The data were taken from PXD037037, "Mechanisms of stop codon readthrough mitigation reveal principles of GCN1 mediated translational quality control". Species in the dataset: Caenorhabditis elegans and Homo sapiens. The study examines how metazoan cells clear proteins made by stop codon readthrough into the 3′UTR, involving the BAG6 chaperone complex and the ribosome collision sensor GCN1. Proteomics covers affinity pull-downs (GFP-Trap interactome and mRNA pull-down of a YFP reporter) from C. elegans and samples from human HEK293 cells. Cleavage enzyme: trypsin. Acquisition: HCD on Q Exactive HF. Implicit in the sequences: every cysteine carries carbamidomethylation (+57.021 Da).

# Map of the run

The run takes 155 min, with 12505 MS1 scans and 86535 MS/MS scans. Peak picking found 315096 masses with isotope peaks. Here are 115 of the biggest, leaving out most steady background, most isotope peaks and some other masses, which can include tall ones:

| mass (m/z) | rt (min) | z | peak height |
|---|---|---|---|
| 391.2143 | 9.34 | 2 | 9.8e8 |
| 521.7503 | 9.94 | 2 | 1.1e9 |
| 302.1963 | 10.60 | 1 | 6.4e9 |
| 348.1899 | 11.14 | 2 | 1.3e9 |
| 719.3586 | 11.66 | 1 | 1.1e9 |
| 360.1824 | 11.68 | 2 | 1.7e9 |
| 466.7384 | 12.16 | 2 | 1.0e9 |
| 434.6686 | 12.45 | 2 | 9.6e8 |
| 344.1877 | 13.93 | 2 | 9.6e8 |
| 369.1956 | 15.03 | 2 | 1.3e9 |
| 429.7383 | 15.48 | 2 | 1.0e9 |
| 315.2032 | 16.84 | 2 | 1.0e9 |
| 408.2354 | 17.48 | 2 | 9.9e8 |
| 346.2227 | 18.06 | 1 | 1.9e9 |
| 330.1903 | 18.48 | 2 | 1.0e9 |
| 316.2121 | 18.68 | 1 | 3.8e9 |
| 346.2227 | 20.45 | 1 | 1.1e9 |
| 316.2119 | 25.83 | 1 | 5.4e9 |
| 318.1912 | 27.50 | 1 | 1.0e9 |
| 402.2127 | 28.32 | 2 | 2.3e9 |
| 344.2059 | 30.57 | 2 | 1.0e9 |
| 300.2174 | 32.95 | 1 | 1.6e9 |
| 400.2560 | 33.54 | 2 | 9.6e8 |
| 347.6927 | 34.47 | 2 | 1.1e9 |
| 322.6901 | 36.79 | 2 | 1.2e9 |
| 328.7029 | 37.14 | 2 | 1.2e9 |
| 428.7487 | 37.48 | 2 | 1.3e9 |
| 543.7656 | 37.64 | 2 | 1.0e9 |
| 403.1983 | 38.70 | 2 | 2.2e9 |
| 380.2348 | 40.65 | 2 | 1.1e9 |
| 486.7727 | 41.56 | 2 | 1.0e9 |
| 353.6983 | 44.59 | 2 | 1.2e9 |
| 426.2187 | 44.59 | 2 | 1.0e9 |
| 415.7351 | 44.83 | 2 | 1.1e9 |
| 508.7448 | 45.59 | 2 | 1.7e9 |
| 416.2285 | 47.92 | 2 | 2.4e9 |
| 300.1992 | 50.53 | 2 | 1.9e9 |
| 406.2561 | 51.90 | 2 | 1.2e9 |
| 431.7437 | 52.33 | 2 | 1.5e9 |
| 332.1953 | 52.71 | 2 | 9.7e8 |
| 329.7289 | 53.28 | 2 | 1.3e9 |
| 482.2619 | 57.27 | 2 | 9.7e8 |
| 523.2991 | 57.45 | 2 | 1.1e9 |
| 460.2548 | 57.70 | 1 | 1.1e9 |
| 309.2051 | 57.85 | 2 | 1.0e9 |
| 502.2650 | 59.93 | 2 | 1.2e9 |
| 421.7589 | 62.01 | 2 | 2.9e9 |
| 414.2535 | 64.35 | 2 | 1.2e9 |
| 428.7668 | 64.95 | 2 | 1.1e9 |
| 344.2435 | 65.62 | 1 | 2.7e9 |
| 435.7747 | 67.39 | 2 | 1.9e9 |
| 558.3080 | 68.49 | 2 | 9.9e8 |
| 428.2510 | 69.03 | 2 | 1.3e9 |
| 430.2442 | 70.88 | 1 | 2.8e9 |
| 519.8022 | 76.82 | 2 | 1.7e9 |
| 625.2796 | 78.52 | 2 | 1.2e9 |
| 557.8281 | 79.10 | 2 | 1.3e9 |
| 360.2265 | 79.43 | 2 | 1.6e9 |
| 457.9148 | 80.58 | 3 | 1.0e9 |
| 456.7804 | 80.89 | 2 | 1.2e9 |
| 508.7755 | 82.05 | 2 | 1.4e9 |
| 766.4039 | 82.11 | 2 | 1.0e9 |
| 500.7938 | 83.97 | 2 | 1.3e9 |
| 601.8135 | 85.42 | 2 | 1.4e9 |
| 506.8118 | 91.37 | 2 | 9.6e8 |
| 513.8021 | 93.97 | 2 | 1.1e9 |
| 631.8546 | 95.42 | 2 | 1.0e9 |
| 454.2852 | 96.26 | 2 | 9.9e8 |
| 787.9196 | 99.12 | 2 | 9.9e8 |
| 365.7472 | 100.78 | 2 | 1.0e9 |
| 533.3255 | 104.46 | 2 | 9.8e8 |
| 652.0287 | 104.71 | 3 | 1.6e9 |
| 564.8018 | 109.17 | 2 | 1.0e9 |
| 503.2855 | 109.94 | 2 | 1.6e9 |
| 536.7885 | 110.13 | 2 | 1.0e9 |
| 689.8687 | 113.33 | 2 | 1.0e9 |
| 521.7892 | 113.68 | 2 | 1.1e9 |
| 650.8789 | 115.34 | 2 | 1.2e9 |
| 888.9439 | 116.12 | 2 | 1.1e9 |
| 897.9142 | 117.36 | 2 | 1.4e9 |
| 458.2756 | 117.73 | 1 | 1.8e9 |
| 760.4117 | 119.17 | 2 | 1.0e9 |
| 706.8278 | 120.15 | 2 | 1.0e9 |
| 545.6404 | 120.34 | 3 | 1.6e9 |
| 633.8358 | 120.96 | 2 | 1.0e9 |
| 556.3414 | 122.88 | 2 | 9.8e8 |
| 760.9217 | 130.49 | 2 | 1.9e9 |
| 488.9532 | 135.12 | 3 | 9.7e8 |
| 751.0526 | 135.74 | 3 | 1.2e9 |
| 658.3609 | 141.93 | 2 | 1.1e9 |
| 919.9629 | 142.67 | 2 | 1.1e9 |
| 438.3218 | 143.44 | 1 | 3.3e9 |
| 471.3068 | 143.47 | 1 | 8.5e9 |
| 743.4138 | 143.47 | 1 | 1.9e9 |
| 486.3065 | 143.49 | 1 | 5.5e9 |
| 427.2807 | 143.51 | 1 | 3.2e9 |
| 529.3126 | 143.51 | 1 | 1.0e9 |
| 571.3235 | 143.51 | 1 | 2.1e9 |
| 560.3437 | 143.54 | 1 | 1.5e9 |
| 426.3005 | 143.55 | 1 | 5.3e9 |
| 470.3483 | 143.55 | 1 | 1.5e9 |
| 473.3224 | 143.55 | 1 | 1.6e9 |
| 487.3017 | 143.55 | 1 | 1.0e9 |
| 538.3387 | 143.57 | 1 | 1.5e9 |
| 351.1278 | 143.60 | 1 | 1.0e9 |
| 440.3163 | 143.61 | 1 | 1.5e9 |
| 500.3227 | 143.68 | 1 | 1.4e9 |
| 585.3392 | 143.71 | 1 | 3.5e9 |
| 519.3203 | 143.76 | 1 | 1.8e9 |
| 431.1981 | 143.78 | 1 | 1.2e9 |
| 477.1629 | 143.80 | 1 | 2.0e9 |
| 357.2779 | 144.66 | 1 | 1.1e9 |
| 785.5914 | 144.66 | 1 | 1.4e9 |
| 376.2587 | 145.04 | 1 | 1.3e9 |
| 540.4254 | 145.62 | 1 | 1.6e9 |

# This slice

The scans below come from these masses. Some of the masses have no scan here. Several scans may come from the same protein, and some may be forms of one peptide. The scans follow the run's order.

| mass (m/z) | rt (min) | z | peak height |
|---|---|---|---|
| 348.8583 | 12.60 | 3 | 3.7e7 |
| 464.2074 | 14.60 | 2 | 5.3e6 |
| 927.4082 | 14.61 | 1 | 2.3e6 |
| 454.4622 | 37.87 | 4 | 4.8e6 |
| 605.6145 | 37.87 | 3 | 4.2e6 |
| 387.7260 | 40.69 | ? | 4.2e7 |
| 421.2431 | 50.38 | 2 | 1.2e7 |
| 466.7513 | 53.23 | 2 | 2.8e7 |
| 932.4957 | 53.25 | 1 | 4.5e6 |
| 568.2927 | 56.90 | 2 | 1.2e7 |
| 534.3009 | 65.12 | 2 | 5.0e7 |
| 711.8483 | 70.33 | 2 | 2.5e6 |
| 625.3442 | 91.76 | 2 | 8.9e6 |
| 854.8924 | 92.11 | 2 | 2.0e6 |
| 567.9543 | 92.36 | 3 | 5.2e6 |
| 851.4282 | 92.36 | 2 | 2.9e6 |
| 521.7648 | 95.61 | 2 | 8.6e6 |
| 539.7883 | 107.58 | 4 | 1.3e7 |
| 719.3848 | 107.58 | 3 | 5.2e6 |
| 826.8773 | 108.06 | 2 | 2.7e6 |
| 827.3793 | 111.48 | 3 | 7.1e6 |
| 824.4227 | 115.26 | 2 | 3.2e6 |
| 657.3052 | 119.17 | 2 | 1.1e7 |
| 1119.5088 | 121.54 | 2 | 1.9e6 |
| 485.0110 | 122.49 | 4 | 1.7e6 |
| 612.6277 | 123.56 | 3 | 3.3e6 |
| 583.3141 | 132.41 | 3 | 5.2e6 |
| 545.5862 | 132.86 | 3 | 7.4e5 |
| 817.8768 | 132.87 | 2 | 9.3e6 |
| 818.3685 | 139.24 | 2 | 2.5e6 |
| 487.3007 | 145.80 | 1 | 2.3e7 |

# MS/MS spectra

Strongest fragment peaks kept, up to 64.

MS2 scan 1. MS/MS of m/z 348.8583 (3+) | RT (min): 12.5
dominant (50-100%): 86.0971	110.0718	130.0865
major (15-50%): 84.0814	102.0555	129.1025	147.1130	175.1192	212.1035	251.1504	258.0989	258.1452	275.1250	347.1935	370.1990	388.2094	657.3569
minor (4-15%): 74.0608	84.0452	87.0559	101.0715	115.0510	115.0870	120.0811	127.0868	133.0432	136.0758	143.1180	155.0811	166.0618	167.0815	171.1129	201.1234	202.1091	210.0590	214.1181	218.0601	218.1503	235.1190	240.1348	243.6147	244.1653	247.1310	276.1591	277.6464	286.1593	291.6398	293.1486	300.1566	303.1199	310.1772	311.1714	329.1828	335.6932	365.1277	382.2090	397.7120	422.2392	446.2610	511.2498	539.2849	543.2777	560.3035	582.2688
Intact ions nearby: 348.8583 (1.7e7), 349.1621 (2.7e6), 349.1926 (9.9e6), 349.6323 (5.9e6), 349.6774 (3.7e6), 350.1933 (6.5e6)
Peptide candidates:
1. [Acetyl]-NEISLVAEK, probability 0.99
Marked peaks:
74.06: y1++
84.05: imm E-H2O
84.08: imm K-NH3
86.10: imm L/I
87.06: imm N
102.06: imm E
129.10: y1-H2O+
130.09: y1-NH3+
147.11: y1+
258.15: y2-H2O+
276.16: y2+
300.16: int(VAE)
329.18: y3-H2O+
347.19: y3+
446.26: y4+
582.27: b5-NH3+

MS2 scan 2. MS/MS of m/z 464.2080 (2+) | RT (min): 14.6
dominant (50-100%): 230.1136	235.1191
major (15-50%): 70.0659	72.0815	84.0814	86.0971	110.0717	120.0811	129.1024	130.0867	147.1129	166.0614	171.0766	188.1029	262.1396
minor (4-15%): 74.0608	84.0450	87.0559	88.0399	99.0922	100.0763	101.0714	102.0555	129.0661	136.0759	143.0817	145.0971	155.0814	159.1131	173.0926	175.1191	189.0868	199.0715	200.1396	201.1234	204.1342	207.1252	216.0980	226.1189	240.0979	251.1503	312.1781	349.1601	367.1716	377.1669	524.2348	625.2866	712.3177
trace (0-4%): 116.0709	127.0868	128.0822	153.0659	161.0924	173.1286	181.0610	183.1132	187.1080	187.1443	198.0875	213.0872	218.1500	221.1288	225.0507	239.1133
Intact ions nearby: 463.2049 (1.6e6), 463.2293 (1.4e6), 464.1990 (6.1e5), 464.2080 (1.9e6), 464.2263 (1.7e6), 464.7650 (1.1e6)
Peptide candidates:
1. NTSTFDDK, probability 0.99
Marked peaks:
74.06: imm T
84.08: imm K-NH3
87.06: a1+
88.04: imm D
120.08: imm F
129.10: y1-H2O+
130.09: y1-NH3+
147.11: y1+
188.10: a2+
198.09: b2-H2O+
199.07: b2-NH3+
216.10: b2+
262.14: y2+
377.17: y3+
524.23: y4+
625.29: y5+
712.32: y6+

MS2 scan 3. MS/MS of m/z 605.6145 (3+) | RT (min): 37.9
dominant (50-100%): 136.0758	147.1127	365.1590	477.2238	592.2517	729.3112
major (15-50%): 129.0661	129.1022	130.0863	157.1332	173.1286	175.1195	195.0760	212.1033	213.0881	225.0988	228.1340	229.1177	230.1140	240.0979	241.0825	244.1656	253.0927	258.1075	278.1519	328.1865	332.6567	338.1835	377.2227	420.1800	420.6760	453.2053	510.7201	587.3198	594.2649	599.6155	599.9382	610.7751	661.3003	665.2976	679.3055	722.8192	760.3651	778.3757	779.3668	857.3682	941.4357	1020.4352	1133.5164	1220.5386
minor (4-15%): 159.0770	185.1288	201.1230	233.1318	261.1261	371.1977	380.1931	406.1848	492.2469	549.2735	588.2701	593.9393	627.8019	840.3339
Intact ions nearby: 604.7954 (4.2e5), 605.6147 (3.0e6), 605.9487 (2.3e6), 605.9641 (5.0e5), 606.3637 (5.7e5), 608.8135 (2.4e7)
Peptide candidates:
1. QELSHSLYQHDAACR, probability 0.99
Marked peaks:
136.08: imm Y
173.13: int(LS-CO)
175.12: y1+
201.12: int(LS)
225.10: int(SH)
230.11: a2+
240.10: b2-H2O+
241.08: b2-NH3+
253.09: int(HD)
258.11: b2+
332.66: b6-H2O++
338.18: int(LSH)
365.16: y6++
371.20: b3+
406.18: y3+
420.18: y7-H2O++
420.68: y7-NH3++
477.22: y4+
492.25: int(SLYQ)
510.72: y8++
592.25: y5+
599.62: p-H2O+++
599.94: p-NH3+++
610.78: y10++
661.30: b11-NH3++
665.30: b6-NH3+
679.31: y11++
722.82: y12++
729.31: y6+
778.38: b7-NH3+
779.37: y13++
840.33: y7-NH3+
857.37: y7+
941.44: b8-NH3+
1020.44: y8+
1133.52: y9+
1220.54: y10+

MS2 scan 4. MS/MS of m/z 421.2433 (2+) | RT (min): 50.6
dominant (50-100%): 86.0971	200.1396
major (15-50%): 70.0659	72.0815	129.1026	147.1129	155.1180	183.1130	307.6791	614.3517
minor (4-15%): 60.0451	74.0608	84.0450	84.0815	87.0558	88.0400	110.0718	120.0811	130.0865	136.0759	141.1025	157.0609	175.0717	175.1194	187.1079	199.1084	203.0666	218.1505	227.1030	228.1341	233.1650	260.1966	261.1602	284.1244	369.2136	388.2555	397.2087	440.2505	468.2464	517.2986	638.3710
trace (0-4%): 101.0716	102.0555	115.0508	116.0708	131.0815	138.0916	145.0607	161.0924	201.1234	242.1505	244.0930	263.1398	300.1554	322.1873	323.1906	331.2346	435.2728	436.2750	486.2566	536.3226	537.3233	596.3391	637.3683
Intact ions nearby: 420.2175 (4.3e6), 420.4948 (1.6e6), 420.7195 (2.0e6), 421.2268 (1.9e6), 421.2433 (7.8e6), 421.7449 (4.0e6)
Peptide candidates:
1. NLPEGLAK, probability 0.99
Marked peaks:
70.07: imm P
84.05: imm E-H2O
84.08: imm K-NH3
86.10: imm L/I
87.06: a1+
102.06: imm E
129.10: y1-H2O+
130.09: y1-NH3+
147.11: y1+
199.11: int(PE-CO)
200.14: a2+
201.12: y2-NH3+
218.15: y2+
227.10: int(PE)
228.13: b2+
242.15: int(GLA)
284.12: int(PEG)
300.16: int(EGL)
307.68: y6++
331.23: y3+
388.26: y4+
397.21: int(LPEG)
468.25: int(PEGLA)
517.30: y5+
596.34: y6-H2O+
614.35: y6+

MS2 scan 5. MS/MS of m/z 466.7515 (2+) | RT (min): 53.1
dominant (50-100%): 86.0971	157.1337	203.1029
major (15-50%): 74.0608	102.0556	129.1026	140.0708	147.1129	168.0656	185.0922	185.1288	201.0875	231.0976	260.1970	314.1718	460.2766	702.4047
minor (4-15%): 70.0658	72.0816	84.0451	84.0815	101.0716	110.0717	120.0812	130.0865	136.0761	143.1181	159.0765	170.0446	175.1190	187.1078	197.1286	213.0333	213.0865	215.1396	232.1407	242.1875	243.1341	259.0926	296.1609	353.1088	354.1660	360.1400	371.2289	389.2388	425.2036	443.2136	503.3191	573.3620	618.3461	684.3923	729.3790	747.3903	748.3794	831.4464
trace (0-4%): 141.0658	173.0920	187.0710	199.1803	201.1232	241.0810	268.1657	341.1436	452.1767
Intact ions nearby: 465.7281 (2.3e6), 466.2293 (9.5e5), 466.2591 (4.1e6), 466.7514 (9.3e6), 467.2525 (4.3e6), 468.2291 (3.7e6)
Peptide candidates:
1. TEELAELK, probability 0.98
Marked peaks:
74.06: a1+
84.05: imm E-H2O
84.08: imm K-NH3
86.10: imm L/I
102.06: imm E
129.10: y1-H2O+
130.09: y1-NH3+
147.11: y1+
157.13: int(LA-CO)
173.09: int(AE-CO)
185.13: int(LA)
201.09: int(AE)
203.10: a2+
213.09: b2-H2O+
215.14: int(EL-CO)
231.10: b2+
241.08: int(EE-H2O)
242.19: y2-H2O+
243.13: int(EL)
259.09: int(EE)
260.20: y2+
296.16: int(ELA-H2O)
314.17: int(ELA)
360.14: b3+
371.23: y3-H2O+
389.24: y3+
443.21: int(EELA)
460.28: y4+
573.36: y5+
684.39: y6-H2O+
702.40: y6+
831.45: y7+

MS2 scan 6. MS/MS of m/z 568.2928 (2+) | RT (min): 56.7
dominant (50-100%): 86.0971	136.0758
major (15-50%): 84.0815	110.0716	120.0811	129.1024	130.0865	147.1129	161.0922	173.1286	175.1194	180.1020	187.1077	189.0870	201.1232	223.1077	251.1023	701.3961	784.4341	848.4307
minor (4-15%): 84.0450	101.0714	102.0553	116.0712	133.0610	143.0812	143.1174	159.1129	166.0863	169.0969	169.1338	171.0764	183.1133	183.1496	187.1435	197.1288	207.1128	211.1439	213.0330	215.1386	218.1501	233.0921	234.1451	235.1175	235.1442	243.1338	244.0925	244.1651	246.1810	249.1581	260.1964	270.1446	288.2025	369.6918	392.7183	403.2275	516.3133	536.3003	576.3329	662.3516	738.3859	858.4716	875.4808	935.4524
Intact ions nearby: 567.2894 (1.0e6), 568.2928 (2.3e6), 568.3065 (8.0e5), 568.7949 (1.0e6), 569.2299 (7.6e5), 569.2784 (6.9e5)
Peptide candidates:
1. TSVM[Oxidation]GQILDR, probability 0.99
Marked peaks:
84.05: imm Q-NH3
86.10: imm L/I
101.07: imm Q
161.09: a2+
171.08: b2-H2O+
175.12: y1+
189.09: b2+
270.14: b3-H2O+
403.23: y3+
516.31: y4+
701.40: y6+
784.43: y7-CH4SO+
848.43: y7+

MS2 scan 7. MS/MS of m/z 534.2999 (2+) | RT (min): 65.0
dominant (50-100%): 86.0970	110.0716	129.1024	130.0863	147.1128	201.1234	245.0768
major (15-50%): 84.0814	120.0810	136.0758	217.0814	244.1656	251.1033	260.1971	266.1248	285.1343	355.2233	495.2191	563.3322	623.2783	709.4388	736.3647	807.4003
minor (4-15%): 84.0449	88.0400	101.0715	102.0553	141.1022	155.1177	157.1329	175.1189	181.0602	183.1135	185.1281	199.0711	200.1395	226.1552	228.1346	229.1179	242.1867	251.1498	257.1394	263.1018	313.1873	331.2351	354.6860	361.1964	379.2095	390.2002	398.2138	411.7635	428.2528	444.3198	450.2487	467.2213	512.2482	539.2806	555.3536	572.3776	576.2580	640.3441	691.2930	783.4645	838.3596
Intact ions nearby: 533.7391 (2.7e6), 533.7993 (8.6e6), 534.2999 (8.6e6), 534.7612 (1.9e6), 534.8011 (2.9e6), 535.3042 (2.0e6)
Peptide candidates:
1. DELHQIALK isolated at M+1, probability 0.90
2. HFLIEPSPK, probability 0.05
Another sequence also explains some of the peaks.
Marked peaks (top candidate):
84.04: imm E-H2O
84.08: imm K-NH3
86.10: imm L/I
88.04: a1+
101.07: imm Q
102.06: imm E
110.07: imm H
129.10: y1-H2O+
130.09: y1-NH3+
147.11: y1+
157.13: int(IA-CO)
185.13: int(IA)
217.08: a2+
242.19: y2-H2O+
245.08: b2+
251.15: int(LH)
260.20: y2+
266.12: int(HQ)
313.19: int(QIA)
331.24: y3+
355.22: y6++
379.21: int(LHQ)
411.76: y7++
444.32: y4+
450.25: int(HQIA)
495.22: b4+
555.35: y5-NH3+
572.38: y5+
623.28: b5+
709.44: y6+
736.36: b6+
807.40: b7+

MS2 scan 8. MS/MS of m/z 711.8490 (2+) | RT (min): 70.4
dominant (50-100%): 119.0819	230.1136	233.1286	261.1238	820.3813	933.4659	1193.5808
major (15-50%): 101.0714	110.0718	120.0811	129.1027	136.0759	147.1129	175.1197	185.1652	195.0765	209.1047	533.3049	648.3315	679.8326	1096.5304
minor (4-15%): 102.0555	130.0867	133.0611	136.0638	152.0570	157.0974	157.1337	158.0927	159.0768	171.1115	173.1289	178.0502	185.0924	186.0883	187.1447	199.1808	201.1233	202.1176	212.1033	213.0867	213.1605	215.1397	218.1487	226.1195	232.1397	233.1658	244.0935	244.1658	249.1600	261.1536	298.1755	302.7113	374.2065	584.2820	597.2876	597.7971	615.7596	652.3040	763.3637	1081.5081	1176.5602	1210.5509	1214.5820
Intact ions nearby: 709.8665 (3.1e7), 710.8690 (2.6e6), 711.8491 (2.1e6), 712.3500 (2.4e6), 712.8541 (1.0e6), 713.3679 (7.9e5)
Peptide candidates:
1. TQPYIGDDTSIGR, probability 0.99
Marked peaks:
101.07: imm Q
136.08: imm Y
158.09: y1-NH3+
171.11: int(IG)
173.13: int(SI-CO)
175.12: y1+
201.12: int(SI)
202.12: a2+
212.10: b2-H2O+
213.09: b2-NH3+
226.12: int(QP)
230.11: b2+
232.14: y2+
233.13: int(PY-CO)
261.12: int(PY)
374.21: int(PYI)
533.30: y5+
648.33: y6+
763.36: y7+
820.38: y8+
933.47: y9+
1096.53: y10+
1176.56: y11-NH3+
1193.58: y11+

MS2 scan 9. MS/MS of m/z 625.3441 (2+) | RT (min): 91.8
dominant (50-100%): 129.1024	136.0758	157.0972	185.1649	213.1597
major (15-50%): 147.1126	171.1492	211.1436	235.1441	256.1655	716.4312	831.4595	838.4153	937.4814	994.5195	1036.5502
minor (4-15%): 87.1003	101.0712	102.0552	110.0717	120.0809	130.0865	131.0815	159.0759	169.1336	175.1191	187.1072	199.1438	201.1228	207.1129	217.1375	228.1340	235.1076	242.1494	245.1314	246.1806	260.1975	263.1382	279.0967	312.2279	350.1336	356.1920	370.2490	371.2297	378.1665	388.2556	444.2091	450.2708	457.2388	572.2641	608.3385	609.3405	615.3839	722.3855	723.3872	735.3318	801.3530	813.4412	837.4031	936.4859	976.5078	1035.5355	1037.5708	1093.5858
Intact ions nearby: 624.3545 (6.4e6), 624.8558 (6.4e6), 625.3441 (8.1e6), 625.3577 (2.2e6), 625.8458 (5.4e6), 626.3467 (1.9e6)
Peptide candidates:
1. GVVYDTGGLQIK, probability 0.99
Marked peaks:
101.07: imm Q
129.10: a2+
130.09: y1-NH3+
136.08: imm Y
147.11: y1+
157.10: b2+
228.13: int(GGL)
256.17: b3+
260.20: y2+
356.19: int(GGLQ)
371.23: y3-NH3+
378.17: int(VYD)
388.26: y3+
615.38: y6+
716.43: y7+
813.44: y8-H2O+
831.46: y8+
976.51: y9-H2O+
994.52: y9+
1093.59: y10+
Probable co-eluting peptide: VIVVDNGTGFVK [z=2] - b2+ 213.16, y2+ 246.18, b3+ 312.23, y4+ 450.27, y6+ 608.34, y7+ 722.39

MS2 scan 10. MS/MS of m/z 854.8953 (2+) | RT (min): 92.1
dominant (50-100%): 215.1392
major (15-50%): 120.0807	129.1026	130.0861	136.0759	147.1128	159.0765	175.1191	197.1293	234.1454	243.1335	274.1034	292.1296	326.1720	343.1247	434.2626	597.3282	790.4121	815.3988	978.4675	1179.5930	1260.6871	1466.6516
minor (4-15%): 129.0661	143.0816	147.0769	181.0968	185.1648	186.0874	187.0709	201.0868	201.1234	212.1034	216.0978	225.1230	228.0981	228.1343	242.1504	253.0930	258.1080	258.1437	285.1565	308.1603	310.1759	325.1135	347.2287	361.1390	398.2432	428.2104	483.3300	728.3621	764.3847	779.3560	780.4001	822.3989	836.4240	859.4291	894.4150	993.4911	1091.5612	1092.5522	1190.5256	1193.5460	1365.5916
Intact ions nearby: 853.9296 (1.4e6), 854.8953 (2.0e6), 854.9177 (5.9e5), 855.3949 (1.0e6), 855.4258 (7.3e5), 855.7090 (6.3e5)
Peptide candidates:
1. EITGDSQYSMYSLSK, probability 0.99
Marked peaks:
129.10: y1-H2O+
130.09: y1-NH3+
136.08: imm Y
147.11: y1+
159.08: int(TG)
201.12: int(SL)
215.14: a2+
216.10: int(SQ)
225.12: b2-H2O+
234.15: y2+
243.13: b2+
274.10: int(TGD)
292.13: int(QY)
326.17: b3-H2O+
347.23: y3+
434.26: y4+
597.33: y5+
728.36: y6+
815.40: y7+
978.47: y8+
1193.55: y10+
1365.59: y12+
1466.65: y13+

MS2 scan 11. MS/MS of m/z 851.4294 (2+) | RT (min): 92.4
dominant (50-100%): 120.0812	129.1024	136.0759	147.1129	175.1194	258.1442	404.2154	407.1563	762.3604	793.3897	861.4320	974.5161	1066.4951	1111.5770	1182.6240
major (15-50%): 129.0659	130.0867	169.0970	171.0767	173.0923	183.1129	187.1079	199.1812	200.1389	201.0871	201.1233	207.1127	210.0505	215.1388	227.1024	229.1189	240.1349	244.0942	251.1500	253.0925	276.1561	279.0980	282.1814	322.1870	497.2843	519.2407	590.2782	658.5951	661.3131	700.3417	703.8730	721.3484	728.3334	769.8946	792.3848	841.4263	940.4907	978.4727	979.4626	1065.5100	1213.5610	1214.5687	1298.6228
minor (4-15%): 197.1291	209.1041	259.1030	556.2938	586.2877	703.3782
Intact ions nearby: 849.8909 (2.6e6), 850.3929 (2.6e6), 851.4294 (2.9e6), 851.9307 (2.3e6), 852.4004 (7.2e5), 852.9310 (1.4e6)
Peptide candidates:
1. YDQIAHLVTAADGAEK, probability 0.99
Marked peaks:
129.07: int(GA)
129.10: y1-H2O+
130.09: y1-NH3+
136.08: imm Y
147.11: y1+
173.09: int(TA)
183.11: int(VT-H2O)
201.09: int(AE)
201.12: int(VT)
209.10: int(AH)
244.09: int(DQ)
251.15: int(HL)
258.14: y2-H2O+
276.16: y2+
279.10: b2+
322.19: int(IAH)
404.22: y4+
407.16: b3+
519.24: y5+
556.29: y11++
590.28: y6+
661.31: y7+
700.34: a6+
703.38: y14-H2O++
703.87: y14-NH3++
728.33: b6+
762.36: y8+
769.89: y15++
841.43: b7+
861.43: y9+
940.49: b8+
974.52: y10+
1111.58: y11+
1182.62: y12+

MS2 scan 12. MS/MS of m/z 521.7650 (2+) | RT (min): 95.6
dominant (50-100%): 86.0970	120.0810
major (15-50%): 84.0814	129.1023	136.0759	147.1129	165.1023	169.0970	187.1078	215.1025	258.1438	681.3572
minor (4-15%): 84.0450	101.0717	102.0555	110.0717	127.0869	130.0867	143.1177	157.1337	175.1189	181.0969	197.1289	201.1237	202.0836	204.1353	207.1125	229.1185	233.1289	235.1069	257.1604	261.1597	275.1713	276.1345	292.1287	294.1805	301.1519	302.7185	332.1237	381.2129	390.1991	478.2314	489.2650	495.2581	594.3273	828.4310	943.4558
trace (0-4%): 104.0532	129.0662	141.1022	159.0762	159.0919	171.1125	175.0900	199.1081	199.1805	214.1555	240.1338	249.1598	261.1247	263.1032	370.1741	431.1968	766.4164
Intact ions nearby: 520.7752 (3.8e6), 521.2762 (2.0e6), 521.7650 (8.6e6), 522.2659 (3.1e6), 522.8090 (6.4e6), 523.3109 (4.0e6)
Peptide candidates:
1. VDFSVNSFK, probability 0.99
Marked peaks:
84.08: imm K-NH3
120.08: imm F
129.10: y1-H2O+
130.09: y1-NH3+
147.11: y1+
187.11: a2+
215.10: b2+
294.18: y2+
301.15: int(SVN)
381.21: y3+
431.20: b4-H2O+
478.23: y4-NH3+
495.26: y4+
594.33: y5+
681.36: y6+
828.43: y7+
943.46: y8+

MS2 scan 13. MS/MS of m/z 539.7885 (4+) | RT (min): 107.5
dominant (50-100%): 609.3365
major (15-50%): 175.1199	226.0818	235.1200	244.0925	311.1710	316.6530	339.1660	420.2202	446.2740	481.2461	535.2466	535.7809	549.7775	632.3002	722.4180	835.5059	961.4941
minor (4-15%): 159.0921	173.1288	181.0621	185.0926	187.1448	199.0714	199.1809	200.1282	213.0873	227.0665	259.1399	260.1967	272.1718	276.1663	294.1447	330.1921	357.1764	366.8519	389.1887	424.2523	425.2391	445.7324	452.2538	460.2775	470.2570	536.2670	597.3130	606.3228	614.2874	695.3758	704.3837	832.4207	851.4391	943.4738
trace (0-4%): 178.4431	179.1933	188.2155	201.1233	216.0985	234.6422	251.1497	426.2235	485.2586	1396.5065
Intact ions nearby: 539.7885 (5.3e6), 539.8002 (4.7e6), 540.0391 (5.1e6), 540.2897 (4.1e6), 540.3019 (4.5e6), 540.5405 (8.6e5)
Peptide candidates:
1. HPLHYELAHLITVPDASSR, probability 0.99
Marked peaks:
175.12: y1+
235.12: b2+
316.65: y6++
330.19: b3-H2O+
357.18: y7-H2O++
366.85: b9+++
389.19: b6++
420.22: y4+
445.73: b7++
481.25: b8++
485.26: b4+
535.25: y5+
549.78: b9++
597.31: b10-H2O++
606.32: b10++
614.29: y6-H2O+
632.30: y6+
704.38: b12-H2O++
832.42: y8+
943.47: b8-H2O+
961.49: b8+
Probable co-eluting peptide: ENLLYGLTR [z=2] - b2+ 244.09, y2+ 276.17, y4+ 446.27, y5+ 609.34, y6+ 722.42, y7+ 835.51

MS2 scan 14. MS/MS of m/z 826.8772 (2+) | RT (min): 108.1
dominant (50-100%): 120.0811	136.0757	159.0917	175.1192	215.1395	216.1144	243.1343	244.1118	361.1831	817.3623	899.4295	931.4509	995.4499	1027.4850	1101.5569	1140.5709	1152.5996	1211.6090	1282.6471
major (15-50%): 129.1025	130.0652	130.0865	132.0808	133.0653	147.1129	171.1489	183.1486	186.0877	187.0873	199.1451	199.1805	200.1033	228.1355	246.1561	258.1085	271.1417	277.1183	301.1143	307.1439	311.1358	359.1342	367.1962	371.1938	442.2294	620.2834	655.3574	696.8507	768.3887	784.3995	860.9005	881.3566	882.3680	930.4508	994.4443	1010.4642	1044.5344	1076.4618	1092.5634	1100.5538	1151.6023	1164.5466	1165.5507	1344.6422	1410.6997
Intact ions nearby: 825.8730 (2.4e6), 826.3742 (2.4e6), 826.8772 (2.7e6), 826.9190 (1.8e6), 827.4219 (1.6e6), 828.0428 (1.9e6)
Peptide candidates:
1. GWDQGLLNM[Oxidation]CVGER isolated at M+2, probability 0.99
Marked peaks:
159.09: imm W
175.12: y1+
216.11: a2+
244.11: b2+
301.11: int(DQG)
359.13: b3+
361.18: y3+
620.28: y5+
817.36: p-NH3++
881.36: y7+
882.37: y7+ iso1
930.45: y8-CH4SO+
931.45: y8-CH4SO+ iso1
994.44: y8+
995.45: y8+ iso1
1100.55: y10-CH4SO+
1101.56: y10-CH4SO+ iso1
1164.55: y10+
1165.55: y10+ iso1

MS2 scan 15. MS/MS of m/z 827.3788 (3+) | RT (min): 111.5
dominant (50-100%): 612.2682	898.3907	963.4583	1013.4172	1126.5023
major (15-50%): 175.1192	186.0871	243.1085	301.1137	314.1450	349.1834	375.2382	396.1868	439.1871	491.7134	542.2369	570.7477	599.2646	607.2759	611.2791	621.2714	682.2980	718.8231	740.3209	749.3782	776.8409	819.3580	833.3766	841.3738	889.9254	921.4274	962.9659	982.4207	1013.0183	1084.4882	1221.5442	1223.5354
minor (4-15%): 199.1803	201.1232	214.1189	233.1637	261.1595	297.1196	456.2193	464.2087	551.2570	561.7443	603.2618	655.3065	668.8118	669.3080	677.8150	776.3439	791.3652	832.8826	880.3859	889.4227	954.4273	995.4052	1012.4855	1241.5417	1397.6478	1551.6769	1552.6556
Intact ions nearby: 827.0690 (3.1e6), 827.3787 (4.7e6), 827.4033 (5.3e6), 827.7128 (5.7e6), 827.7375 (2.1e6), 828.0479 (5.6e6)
Peptide candidates:
1. GDQLHMHYTGTLLDGTEFDSSR, probability 0.99
Marked peaks:
175.12: y1+
301.11: b3+
349.18: y3+
396.19: b4-H2O+
464.21: y4+
491.71: b8++
542.24: b9++
551.26: b5+
561.74: b10-H2O++
570.75: b10++
611.28: y5+
612.27: b11-H2O++
621.27: b11++
668.81: b12-H2O++
669.31: b12-H2O++ iso1
677.82: b12++
682.30: b6+
740.32: y6+
791.37: a7+
819.36: b7+
841.37: y7+
880.39: y8-H2O+
898.39: y8+
954.43: a8+
982.42: b8+
995.41: y9-H2O+
1013.42: y9+
1126.50: y10+
1223.54: b11-H2O+
1241.54: b11+
1397.65: y13+
Probable co-eluting peptide: AAANQVFLLDSGAHYGDGTTDVTR [z=3] - b3+ 214.12, y3+ 375.24, b5+ 456.22, y7+ 749.38, y9+ 921.43, y10+ 1084.49, y11+ 1221.54, y15+ 1551.68

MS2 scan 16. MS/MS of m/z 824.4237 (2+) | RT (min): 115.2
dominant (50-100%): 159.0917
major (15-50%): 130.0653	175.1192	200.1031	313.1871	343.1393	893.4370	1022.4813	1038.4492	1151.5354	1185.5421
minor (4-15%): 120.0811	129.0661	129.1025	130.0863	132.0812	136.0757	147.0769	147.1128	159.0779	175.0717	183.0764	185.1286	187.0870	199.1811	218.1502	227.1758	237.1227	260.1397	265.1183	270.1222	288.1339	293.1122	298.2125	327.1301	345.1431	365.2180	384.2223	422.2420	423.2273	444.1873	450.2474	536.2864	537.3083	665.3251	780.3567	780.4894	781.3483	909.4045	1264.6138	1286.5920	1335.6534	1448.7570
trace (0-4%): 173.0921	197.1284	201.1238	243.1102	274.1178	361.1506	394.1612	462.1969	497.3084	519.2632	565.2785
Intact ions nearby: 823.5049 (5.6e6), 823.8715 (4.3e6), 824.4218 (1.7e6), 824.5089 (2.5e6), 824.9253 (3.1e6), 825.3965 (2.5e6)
Peptide candidates:
1. AQIALLEQSEDFQR, probability 0.99
Marked peaks:
120.08: imm F
175.12: y1+
183.08: b2-NH3+
200.10: b2+
298.21: int(IAL)
313.19: b3+
327.13: int(EQS-H2O)
345.14: int(EQS)
384.22: b4+
450.25: y3+
497.31: b5+
565.28: y4+
781.35: y6+
909.40: y7+
1038.45: y8+
1151.54: y9+
1264.61: y10+
1335.65: y11+

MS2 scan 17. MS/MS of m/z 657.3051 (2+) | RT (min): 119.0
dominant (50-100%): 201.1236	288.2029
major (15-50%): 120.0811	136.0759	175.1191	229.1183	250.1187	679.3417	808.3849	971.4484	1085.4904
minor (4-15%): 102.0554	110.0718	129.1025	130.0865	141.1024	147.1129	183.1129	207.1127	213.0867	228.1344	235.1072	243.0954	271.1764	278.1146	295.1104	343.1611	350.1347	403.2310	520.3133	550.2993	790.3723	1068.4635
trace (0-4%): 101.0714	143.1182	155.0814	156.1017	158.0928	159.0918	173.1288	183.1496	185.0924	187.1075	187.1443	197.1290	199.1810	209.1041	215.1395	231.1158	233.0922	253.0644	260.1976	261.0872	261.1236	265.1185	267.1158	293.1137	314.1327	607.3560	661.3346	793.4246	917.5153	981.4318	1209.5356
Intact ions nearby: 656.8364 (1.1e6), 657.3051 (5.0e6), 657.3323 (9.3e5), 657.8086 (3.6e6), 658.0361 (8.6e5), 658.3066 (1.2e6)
Peptide candidates:
1. DLNYEEFDLR, probability 0.99
Marked peaks:
102.06: imm E
120.08: imm F
136.08: imm Y
158.09: y1-NH3+
175.12: y1+
201.12: a2+
228.13: int(LN)
229.12: b2+
250.12: int(NY-CO)
265.12: int(YE-CO)
271.18: y2-NH3+
278.11: int(NY)
288.20: y2+
293.11: int(YE)
343.16: b3+
403.23: y3+
550.30: y4+
661.33: y5-H2O+
679.34: y5+
790.37: y6-H2O+
808.38: y6+
971.45: y7+
1068.46: y8-NH3+
1085.49: y8+

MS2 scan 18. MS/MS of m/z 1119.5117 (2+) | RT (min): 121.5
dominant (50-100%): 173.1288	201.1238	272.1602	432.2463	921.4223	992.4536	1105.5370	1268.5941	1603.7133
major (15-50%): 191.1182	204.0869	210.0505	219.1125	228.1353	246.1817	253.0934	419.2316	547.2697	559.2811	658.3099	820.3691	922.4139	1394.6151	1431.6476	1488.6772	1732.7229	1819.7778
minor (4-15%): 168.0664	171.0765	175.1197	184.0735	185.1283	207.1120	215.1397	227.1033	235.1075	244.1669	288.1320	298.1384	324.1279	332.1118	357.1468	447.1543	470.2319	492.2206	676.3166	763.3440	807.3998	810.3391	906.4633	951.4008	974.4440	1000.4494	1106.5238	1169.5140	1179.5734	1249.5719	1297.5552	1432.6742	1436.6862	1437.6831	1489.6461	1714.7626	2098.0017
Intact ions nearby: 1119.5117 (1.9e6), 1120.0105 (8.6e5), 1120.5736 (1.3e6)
Peptide candidates:
1. SIAFSEN[Deamidated]GYYLATGSEDGEVK, probability 0.99
Marked peaks:
173.13: a2+
185.13: int(IA)
191.12: int(AF-CO)
201.12: b2+
207.11: int(FS-CO)
219.11: int(AF)
235.11: int(FS)
244.17: a3+
246.18: y2+
272.16: b3+
332.11: int(SEN[Deamidated])
419.23: b4+
432.25: y4+
547.27: y5+
658.31: y6-H2O+
676.32: y6+
763.34: y7+
820.37: y8+
921.42: y9+
974.44: y10-H2O+
992.45: y10+
1105.54: y11+
1268.59: y12+
1431.65: y13+
1488.68: y14+
1603.71: y15+
1714.76: y16-H2O+
1732.72: y16+
1819.78: y17+

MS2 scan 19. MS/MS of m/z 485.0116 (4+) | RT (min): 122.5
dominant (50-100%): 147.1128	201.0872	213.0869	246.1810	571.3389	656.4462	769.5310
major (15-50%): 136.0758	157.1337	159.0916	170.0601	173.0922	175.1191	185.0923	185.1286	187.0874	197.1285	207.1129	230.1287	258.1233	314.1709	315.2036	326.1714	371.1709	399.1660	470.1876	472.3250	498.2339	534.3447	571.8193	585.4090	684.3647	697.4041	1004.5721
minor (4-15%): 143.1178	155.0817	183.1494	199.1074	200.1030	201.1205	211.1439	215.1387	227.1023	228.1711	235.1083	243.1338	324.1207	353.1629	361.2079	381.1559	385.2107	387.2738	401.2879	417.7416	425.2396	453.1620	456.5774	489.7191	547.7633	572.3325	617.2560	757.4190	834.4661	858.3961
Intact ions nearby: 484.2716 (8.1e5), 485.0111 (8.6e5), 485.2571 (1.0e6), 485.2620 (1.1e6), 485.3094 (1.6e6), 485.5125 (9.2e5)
Peptide candidates:
1. AWQALPEHGIHYFIVR, probability 0.99
Marked peaks:
136.08: imm Y
159.09: imm W
175.12: y1+
230.13: a2+
258.12: b2+
387.27: y3+
417.74: y6++
456.58: y11+++
534.34: y4+
684.36: y11++
697.40: y5+
834.47: y6+
1004.57: y8+

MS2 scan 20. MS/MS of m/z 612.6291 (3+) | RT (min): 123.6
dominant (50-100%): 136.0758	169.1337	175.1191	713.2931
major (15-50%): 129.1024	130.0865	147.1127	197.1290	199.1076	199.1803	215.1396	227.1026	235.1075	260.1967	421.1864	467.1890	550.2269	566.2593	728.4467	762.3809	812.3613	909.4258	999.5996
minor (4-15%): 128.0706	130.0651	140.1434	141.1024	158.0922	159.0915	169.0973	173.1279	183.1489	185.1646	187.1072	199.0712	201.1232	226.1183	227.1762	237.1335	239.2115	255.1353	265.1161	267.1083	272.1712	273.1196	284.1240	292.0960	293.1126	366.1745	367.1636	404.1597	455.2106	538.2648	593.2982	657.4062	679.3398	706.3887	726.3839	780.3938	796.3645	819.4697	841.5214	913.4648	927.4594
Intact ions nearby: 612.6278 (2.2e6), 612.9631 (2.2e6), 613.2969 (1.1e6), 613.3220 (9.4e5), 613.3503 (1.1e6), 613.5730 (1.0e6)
Peptide candidates:
1. AEEHVLTFPVYEMDR, probability 0.99
Marked peaks:
136.08: imm Y
158.09: y1-NH3+
169.13: int(PV-CO)
175.12: y1+
197.13: int(PV)
215.14: int(LT)
237.13: int(HV)
265.12: int(YE-CO)
267.11: y4-NH3++
273.12: y2-NH3+
293.11: int(YE)
366.17: int(EHV)
404.16: y3-NH3+
421.19: y3+
455.21: y7++
467.19: b4+
538.26: a5+
550.23: y4+
566.26: b5+
679.34: b6+
713.29: y5+
762.38: b7-H2O+
780.39: b7+
812.36: y6+
927.46: b8+

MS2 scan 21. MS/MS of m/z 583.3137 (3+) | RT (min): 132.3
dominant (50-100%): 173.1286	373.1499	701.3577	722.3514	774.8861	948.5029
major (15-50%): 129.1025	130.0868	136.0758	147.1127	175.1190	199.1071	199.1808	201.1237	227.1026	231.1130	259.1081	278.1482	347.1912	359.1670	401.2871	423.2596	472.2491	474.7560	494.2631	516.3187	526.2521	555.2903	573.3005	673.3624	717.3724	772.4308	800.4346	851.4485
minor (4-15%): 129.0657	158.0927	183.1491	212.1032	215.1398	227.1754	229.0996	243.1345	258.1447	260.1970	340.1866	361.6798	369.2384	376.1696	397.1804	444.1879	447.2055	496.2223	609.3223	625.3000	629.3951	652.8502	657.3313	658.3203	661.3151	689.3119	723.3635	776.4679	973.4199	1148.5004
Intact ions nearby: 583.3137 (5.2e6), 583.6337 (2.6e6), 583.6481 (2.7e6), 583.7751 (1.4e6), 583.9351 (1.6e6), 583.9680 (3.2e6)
Peptide candidates:
1. RSDLTQVPELADYLK, probability 0.99
Marked peaks:
129.10: y1-H2O+
130.09: y1-NH3+
136.08: imm Y
147.11: y1+
260.20: y2+
278.15: b5-H2O++
340.19: int(PEL)
359.17: b3+
423.26: y3+
472.25: b4+
474.76: y8++
526.25: int(PELAD)
555.29: b5-H2O+
573.30: b5+
609.32: y5+
673.36: a6+
689.31: int(PELADY)
701.36: b6+
851.45: y7+
948.50: y8+
Probable co-eluting peptide: SIDERQDEFIDLLR [z=3] - y1+ 175.12, b2+ 201.12, y3+ 401.29, y5+ 629.40, y6+ 776.47, b8+ 973.42

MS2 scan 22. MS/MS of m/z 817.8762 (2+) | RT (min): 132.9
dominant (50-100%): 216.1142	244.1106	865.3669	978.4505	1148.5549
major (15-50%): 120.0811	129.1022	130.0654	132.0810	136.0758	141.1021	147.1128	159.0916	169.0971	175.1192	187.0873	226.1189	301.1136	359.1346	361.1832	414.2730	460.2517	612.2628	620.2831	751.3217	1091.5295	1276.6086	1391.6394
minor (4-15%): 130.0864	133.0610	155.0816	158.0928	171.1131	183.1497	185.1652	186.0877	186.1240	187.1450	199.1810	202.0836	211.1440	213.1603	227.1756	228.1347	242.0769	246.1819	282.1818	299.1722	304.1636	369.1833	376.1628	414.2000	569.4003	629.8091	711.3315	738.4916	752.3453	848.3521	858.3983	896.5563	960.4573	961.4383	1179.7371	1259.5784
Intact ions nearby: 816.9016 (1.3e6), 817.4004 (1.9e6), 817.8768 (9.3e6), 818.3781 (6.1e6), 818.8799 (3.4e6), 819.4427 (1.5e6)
Peptide candidates:
1. GWDQGLLNMCVGER, probability 0.99
Marked peaks:
158.09: y1-NH3+
159.09: imm W
171.11: int(GL)
175.12: y1+
186.09: int(QG)
199.18: int(LL-CO)
216.11: a2+
227.18: int(LL)
228.13: int(LN)
244.11: b2+
299.17: int(QGL)
301.11: int(DQG)
304.16: y2+
359.13: b3+
361.18: y3+
414.20: int(DQGL)
460.25: y4+
620.28: y5+
629.81: y11-H2O++
751.32: y6+
865.37: y7+
978.45: y8+
1091.53: y9+
1148.55: y10+
1259.58: y11-NH3+
1276.61: y11+
1391.64: y12+

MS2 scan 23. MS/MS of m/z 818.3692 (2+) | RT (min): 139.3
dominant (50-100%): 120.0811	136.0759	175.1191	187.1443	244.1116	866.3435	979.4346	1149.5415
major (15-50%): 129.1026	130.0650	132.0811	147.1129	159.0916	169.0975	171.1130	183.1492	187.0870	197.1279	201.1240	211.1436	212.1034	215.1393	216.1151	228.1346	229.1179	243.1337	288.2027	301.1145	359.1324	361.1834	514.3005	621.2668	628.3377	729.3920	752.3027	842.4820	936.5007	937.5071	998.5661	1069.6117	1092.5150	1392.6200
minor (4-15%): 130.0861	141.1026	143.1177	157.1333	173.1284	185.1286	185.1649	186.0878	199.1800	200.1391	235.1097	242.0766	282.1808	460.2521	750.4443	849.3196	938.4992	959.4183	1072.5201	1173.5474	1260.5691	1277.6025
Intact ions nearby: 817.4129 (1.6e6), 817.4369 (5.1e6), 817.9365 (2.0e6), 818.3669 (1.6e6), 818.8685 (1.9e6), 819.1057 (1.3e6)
Peptide candidates: not identified

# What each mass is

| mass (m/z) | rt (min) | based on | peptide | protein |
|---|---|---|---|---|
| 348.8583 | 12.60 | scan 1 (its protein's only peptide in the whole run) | [Acetyl]-NEISLVAEK | Tumor protein p53-inducible protein 11 (Q9N4P4) (rests on one peptide) |
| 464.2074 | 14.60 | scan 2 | NTSTFDDK | unc-132 |
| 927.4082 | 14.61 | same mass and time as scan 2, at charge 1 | NTSTFDDK | unc-132 |
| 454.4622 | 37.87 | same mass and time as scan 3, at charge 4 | QELSHSLYQHDAACR | prp-19 |
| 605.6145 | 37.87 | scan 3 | QELSHSLYQHDAACR | prp-19 |
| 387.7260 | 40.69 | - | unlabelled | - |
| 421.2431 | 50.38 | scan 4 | NLPEGLAK | prp-19 |
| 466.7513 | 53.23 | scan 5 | TEELAELK | prp-19 (or a close relative) |
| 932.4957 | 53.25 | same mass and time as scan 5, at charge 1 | TEELAELK | prp-19 (or a close relative) |
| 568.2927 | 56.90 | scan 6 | TSVM[Oxidation]GQILDR | praf-3 |
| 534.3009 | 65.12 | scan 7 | DELHQIALK isolated at M+1 | aldo-2 |
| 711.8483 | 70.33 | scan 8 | TQPYIGDDTSIGR | daf-18 |
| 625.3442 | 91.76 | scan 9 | GVVYDTGGLQIK | lap-1 |
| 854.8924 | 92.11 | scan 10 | EITGDSQYSMYSLSK | unc-132 |
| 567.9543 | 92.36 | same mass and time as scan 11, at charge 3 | YDQIAHLVTAADGAEK | unc-132 |
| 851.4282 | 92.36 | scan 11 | YDQIAHLVTAADGAEK | unc-132 |
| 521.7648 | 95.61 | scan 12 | VDFSVNSFK | unc-112 |
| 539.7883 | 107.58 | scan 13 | HPLHYELAHLITVPDASSR | lap-1 |
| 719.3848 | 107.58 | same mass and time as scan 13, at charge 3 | HPLHYELAHLITVPDASSR | lap-1 |
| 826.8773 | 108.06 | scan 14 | GWDQGLLNM[Oxidation]CVGER isolated at M+2 | fkb-1 |
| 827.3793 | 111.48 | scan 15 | GDQLHMHYTGTLLDGTEFDSSR | fkb-1 |
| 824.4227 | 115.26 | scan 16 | AQIALLEQSEDFQR | daf-18 |
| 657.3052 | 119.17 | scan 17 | DLNYEEFDLR | unc-132 |
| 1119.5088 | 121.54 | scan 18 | SIAFSEN[Deamidated]GYYLATGSEDGEVK | prp-19 |
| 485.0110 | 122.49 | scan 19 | AWQALPEHGIHYFIVR | unc-112 |
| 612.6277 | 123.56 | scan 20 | AEEHVLTFPVYEMDR | daf-18 |
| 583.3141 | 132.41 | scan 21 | RSDLTQVPELADYLK | unc-112 |
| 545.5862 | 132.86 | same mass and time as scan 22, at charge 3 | GWDQGLLNMCVGER | fkb-1 |
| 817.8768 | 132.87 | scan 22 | GWDQGLLNMCVGER | fkb-1 |
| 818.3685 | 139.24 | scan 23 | unlabelled | - |
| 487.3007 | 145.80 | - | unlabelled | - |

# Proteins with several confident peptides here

- Scans 2, 10, 11 and 17: 4 peptides of NadR/Ttd14 AAA domain-containing protein (unc-132, O01619). These scans cover residues 217-226, 230-245, 286-293 and 468-482 of its 501 residues.
- Scans 3, 4, 5 and 18: 4 peptides of Pre-mRNA-processing factor 19 (prp-19, Q10051). These scans cover residues 102-116, 183-198 and 385-405 of its 492 residues. 1 of the peptides could also come from a close relative.
- Scans 8, 16 and 20: 3 peptides of Phosphatidylinositol 3,4,5-trisphosphate 3-phosphatase and dual-specificity protein phosphatase daf-18 (daf-18, G5EE01). These scans cover residues 375-387, 497-511 and 841-854 of its 962 residues.
- Scans 9 and 13: 2 peptides of Leucine aminopeptidase 1 (lap-1, P34629). These scans cover residues 65-83 and 253-264 of its 491 residues.
- Scans 12, 19 and 21: 3 peptides of Protein unc-112 (unc-112, Q18685). These scans cover residues 110-118, 396-410 and 602-617 of its 720 residues.
- Scans 14, 15 and 22: 2 peptides of peptidylprolyl isomerase (fkb-1, Q20107). These scans cover residues 45-66 and 84-97 of its 139 residues.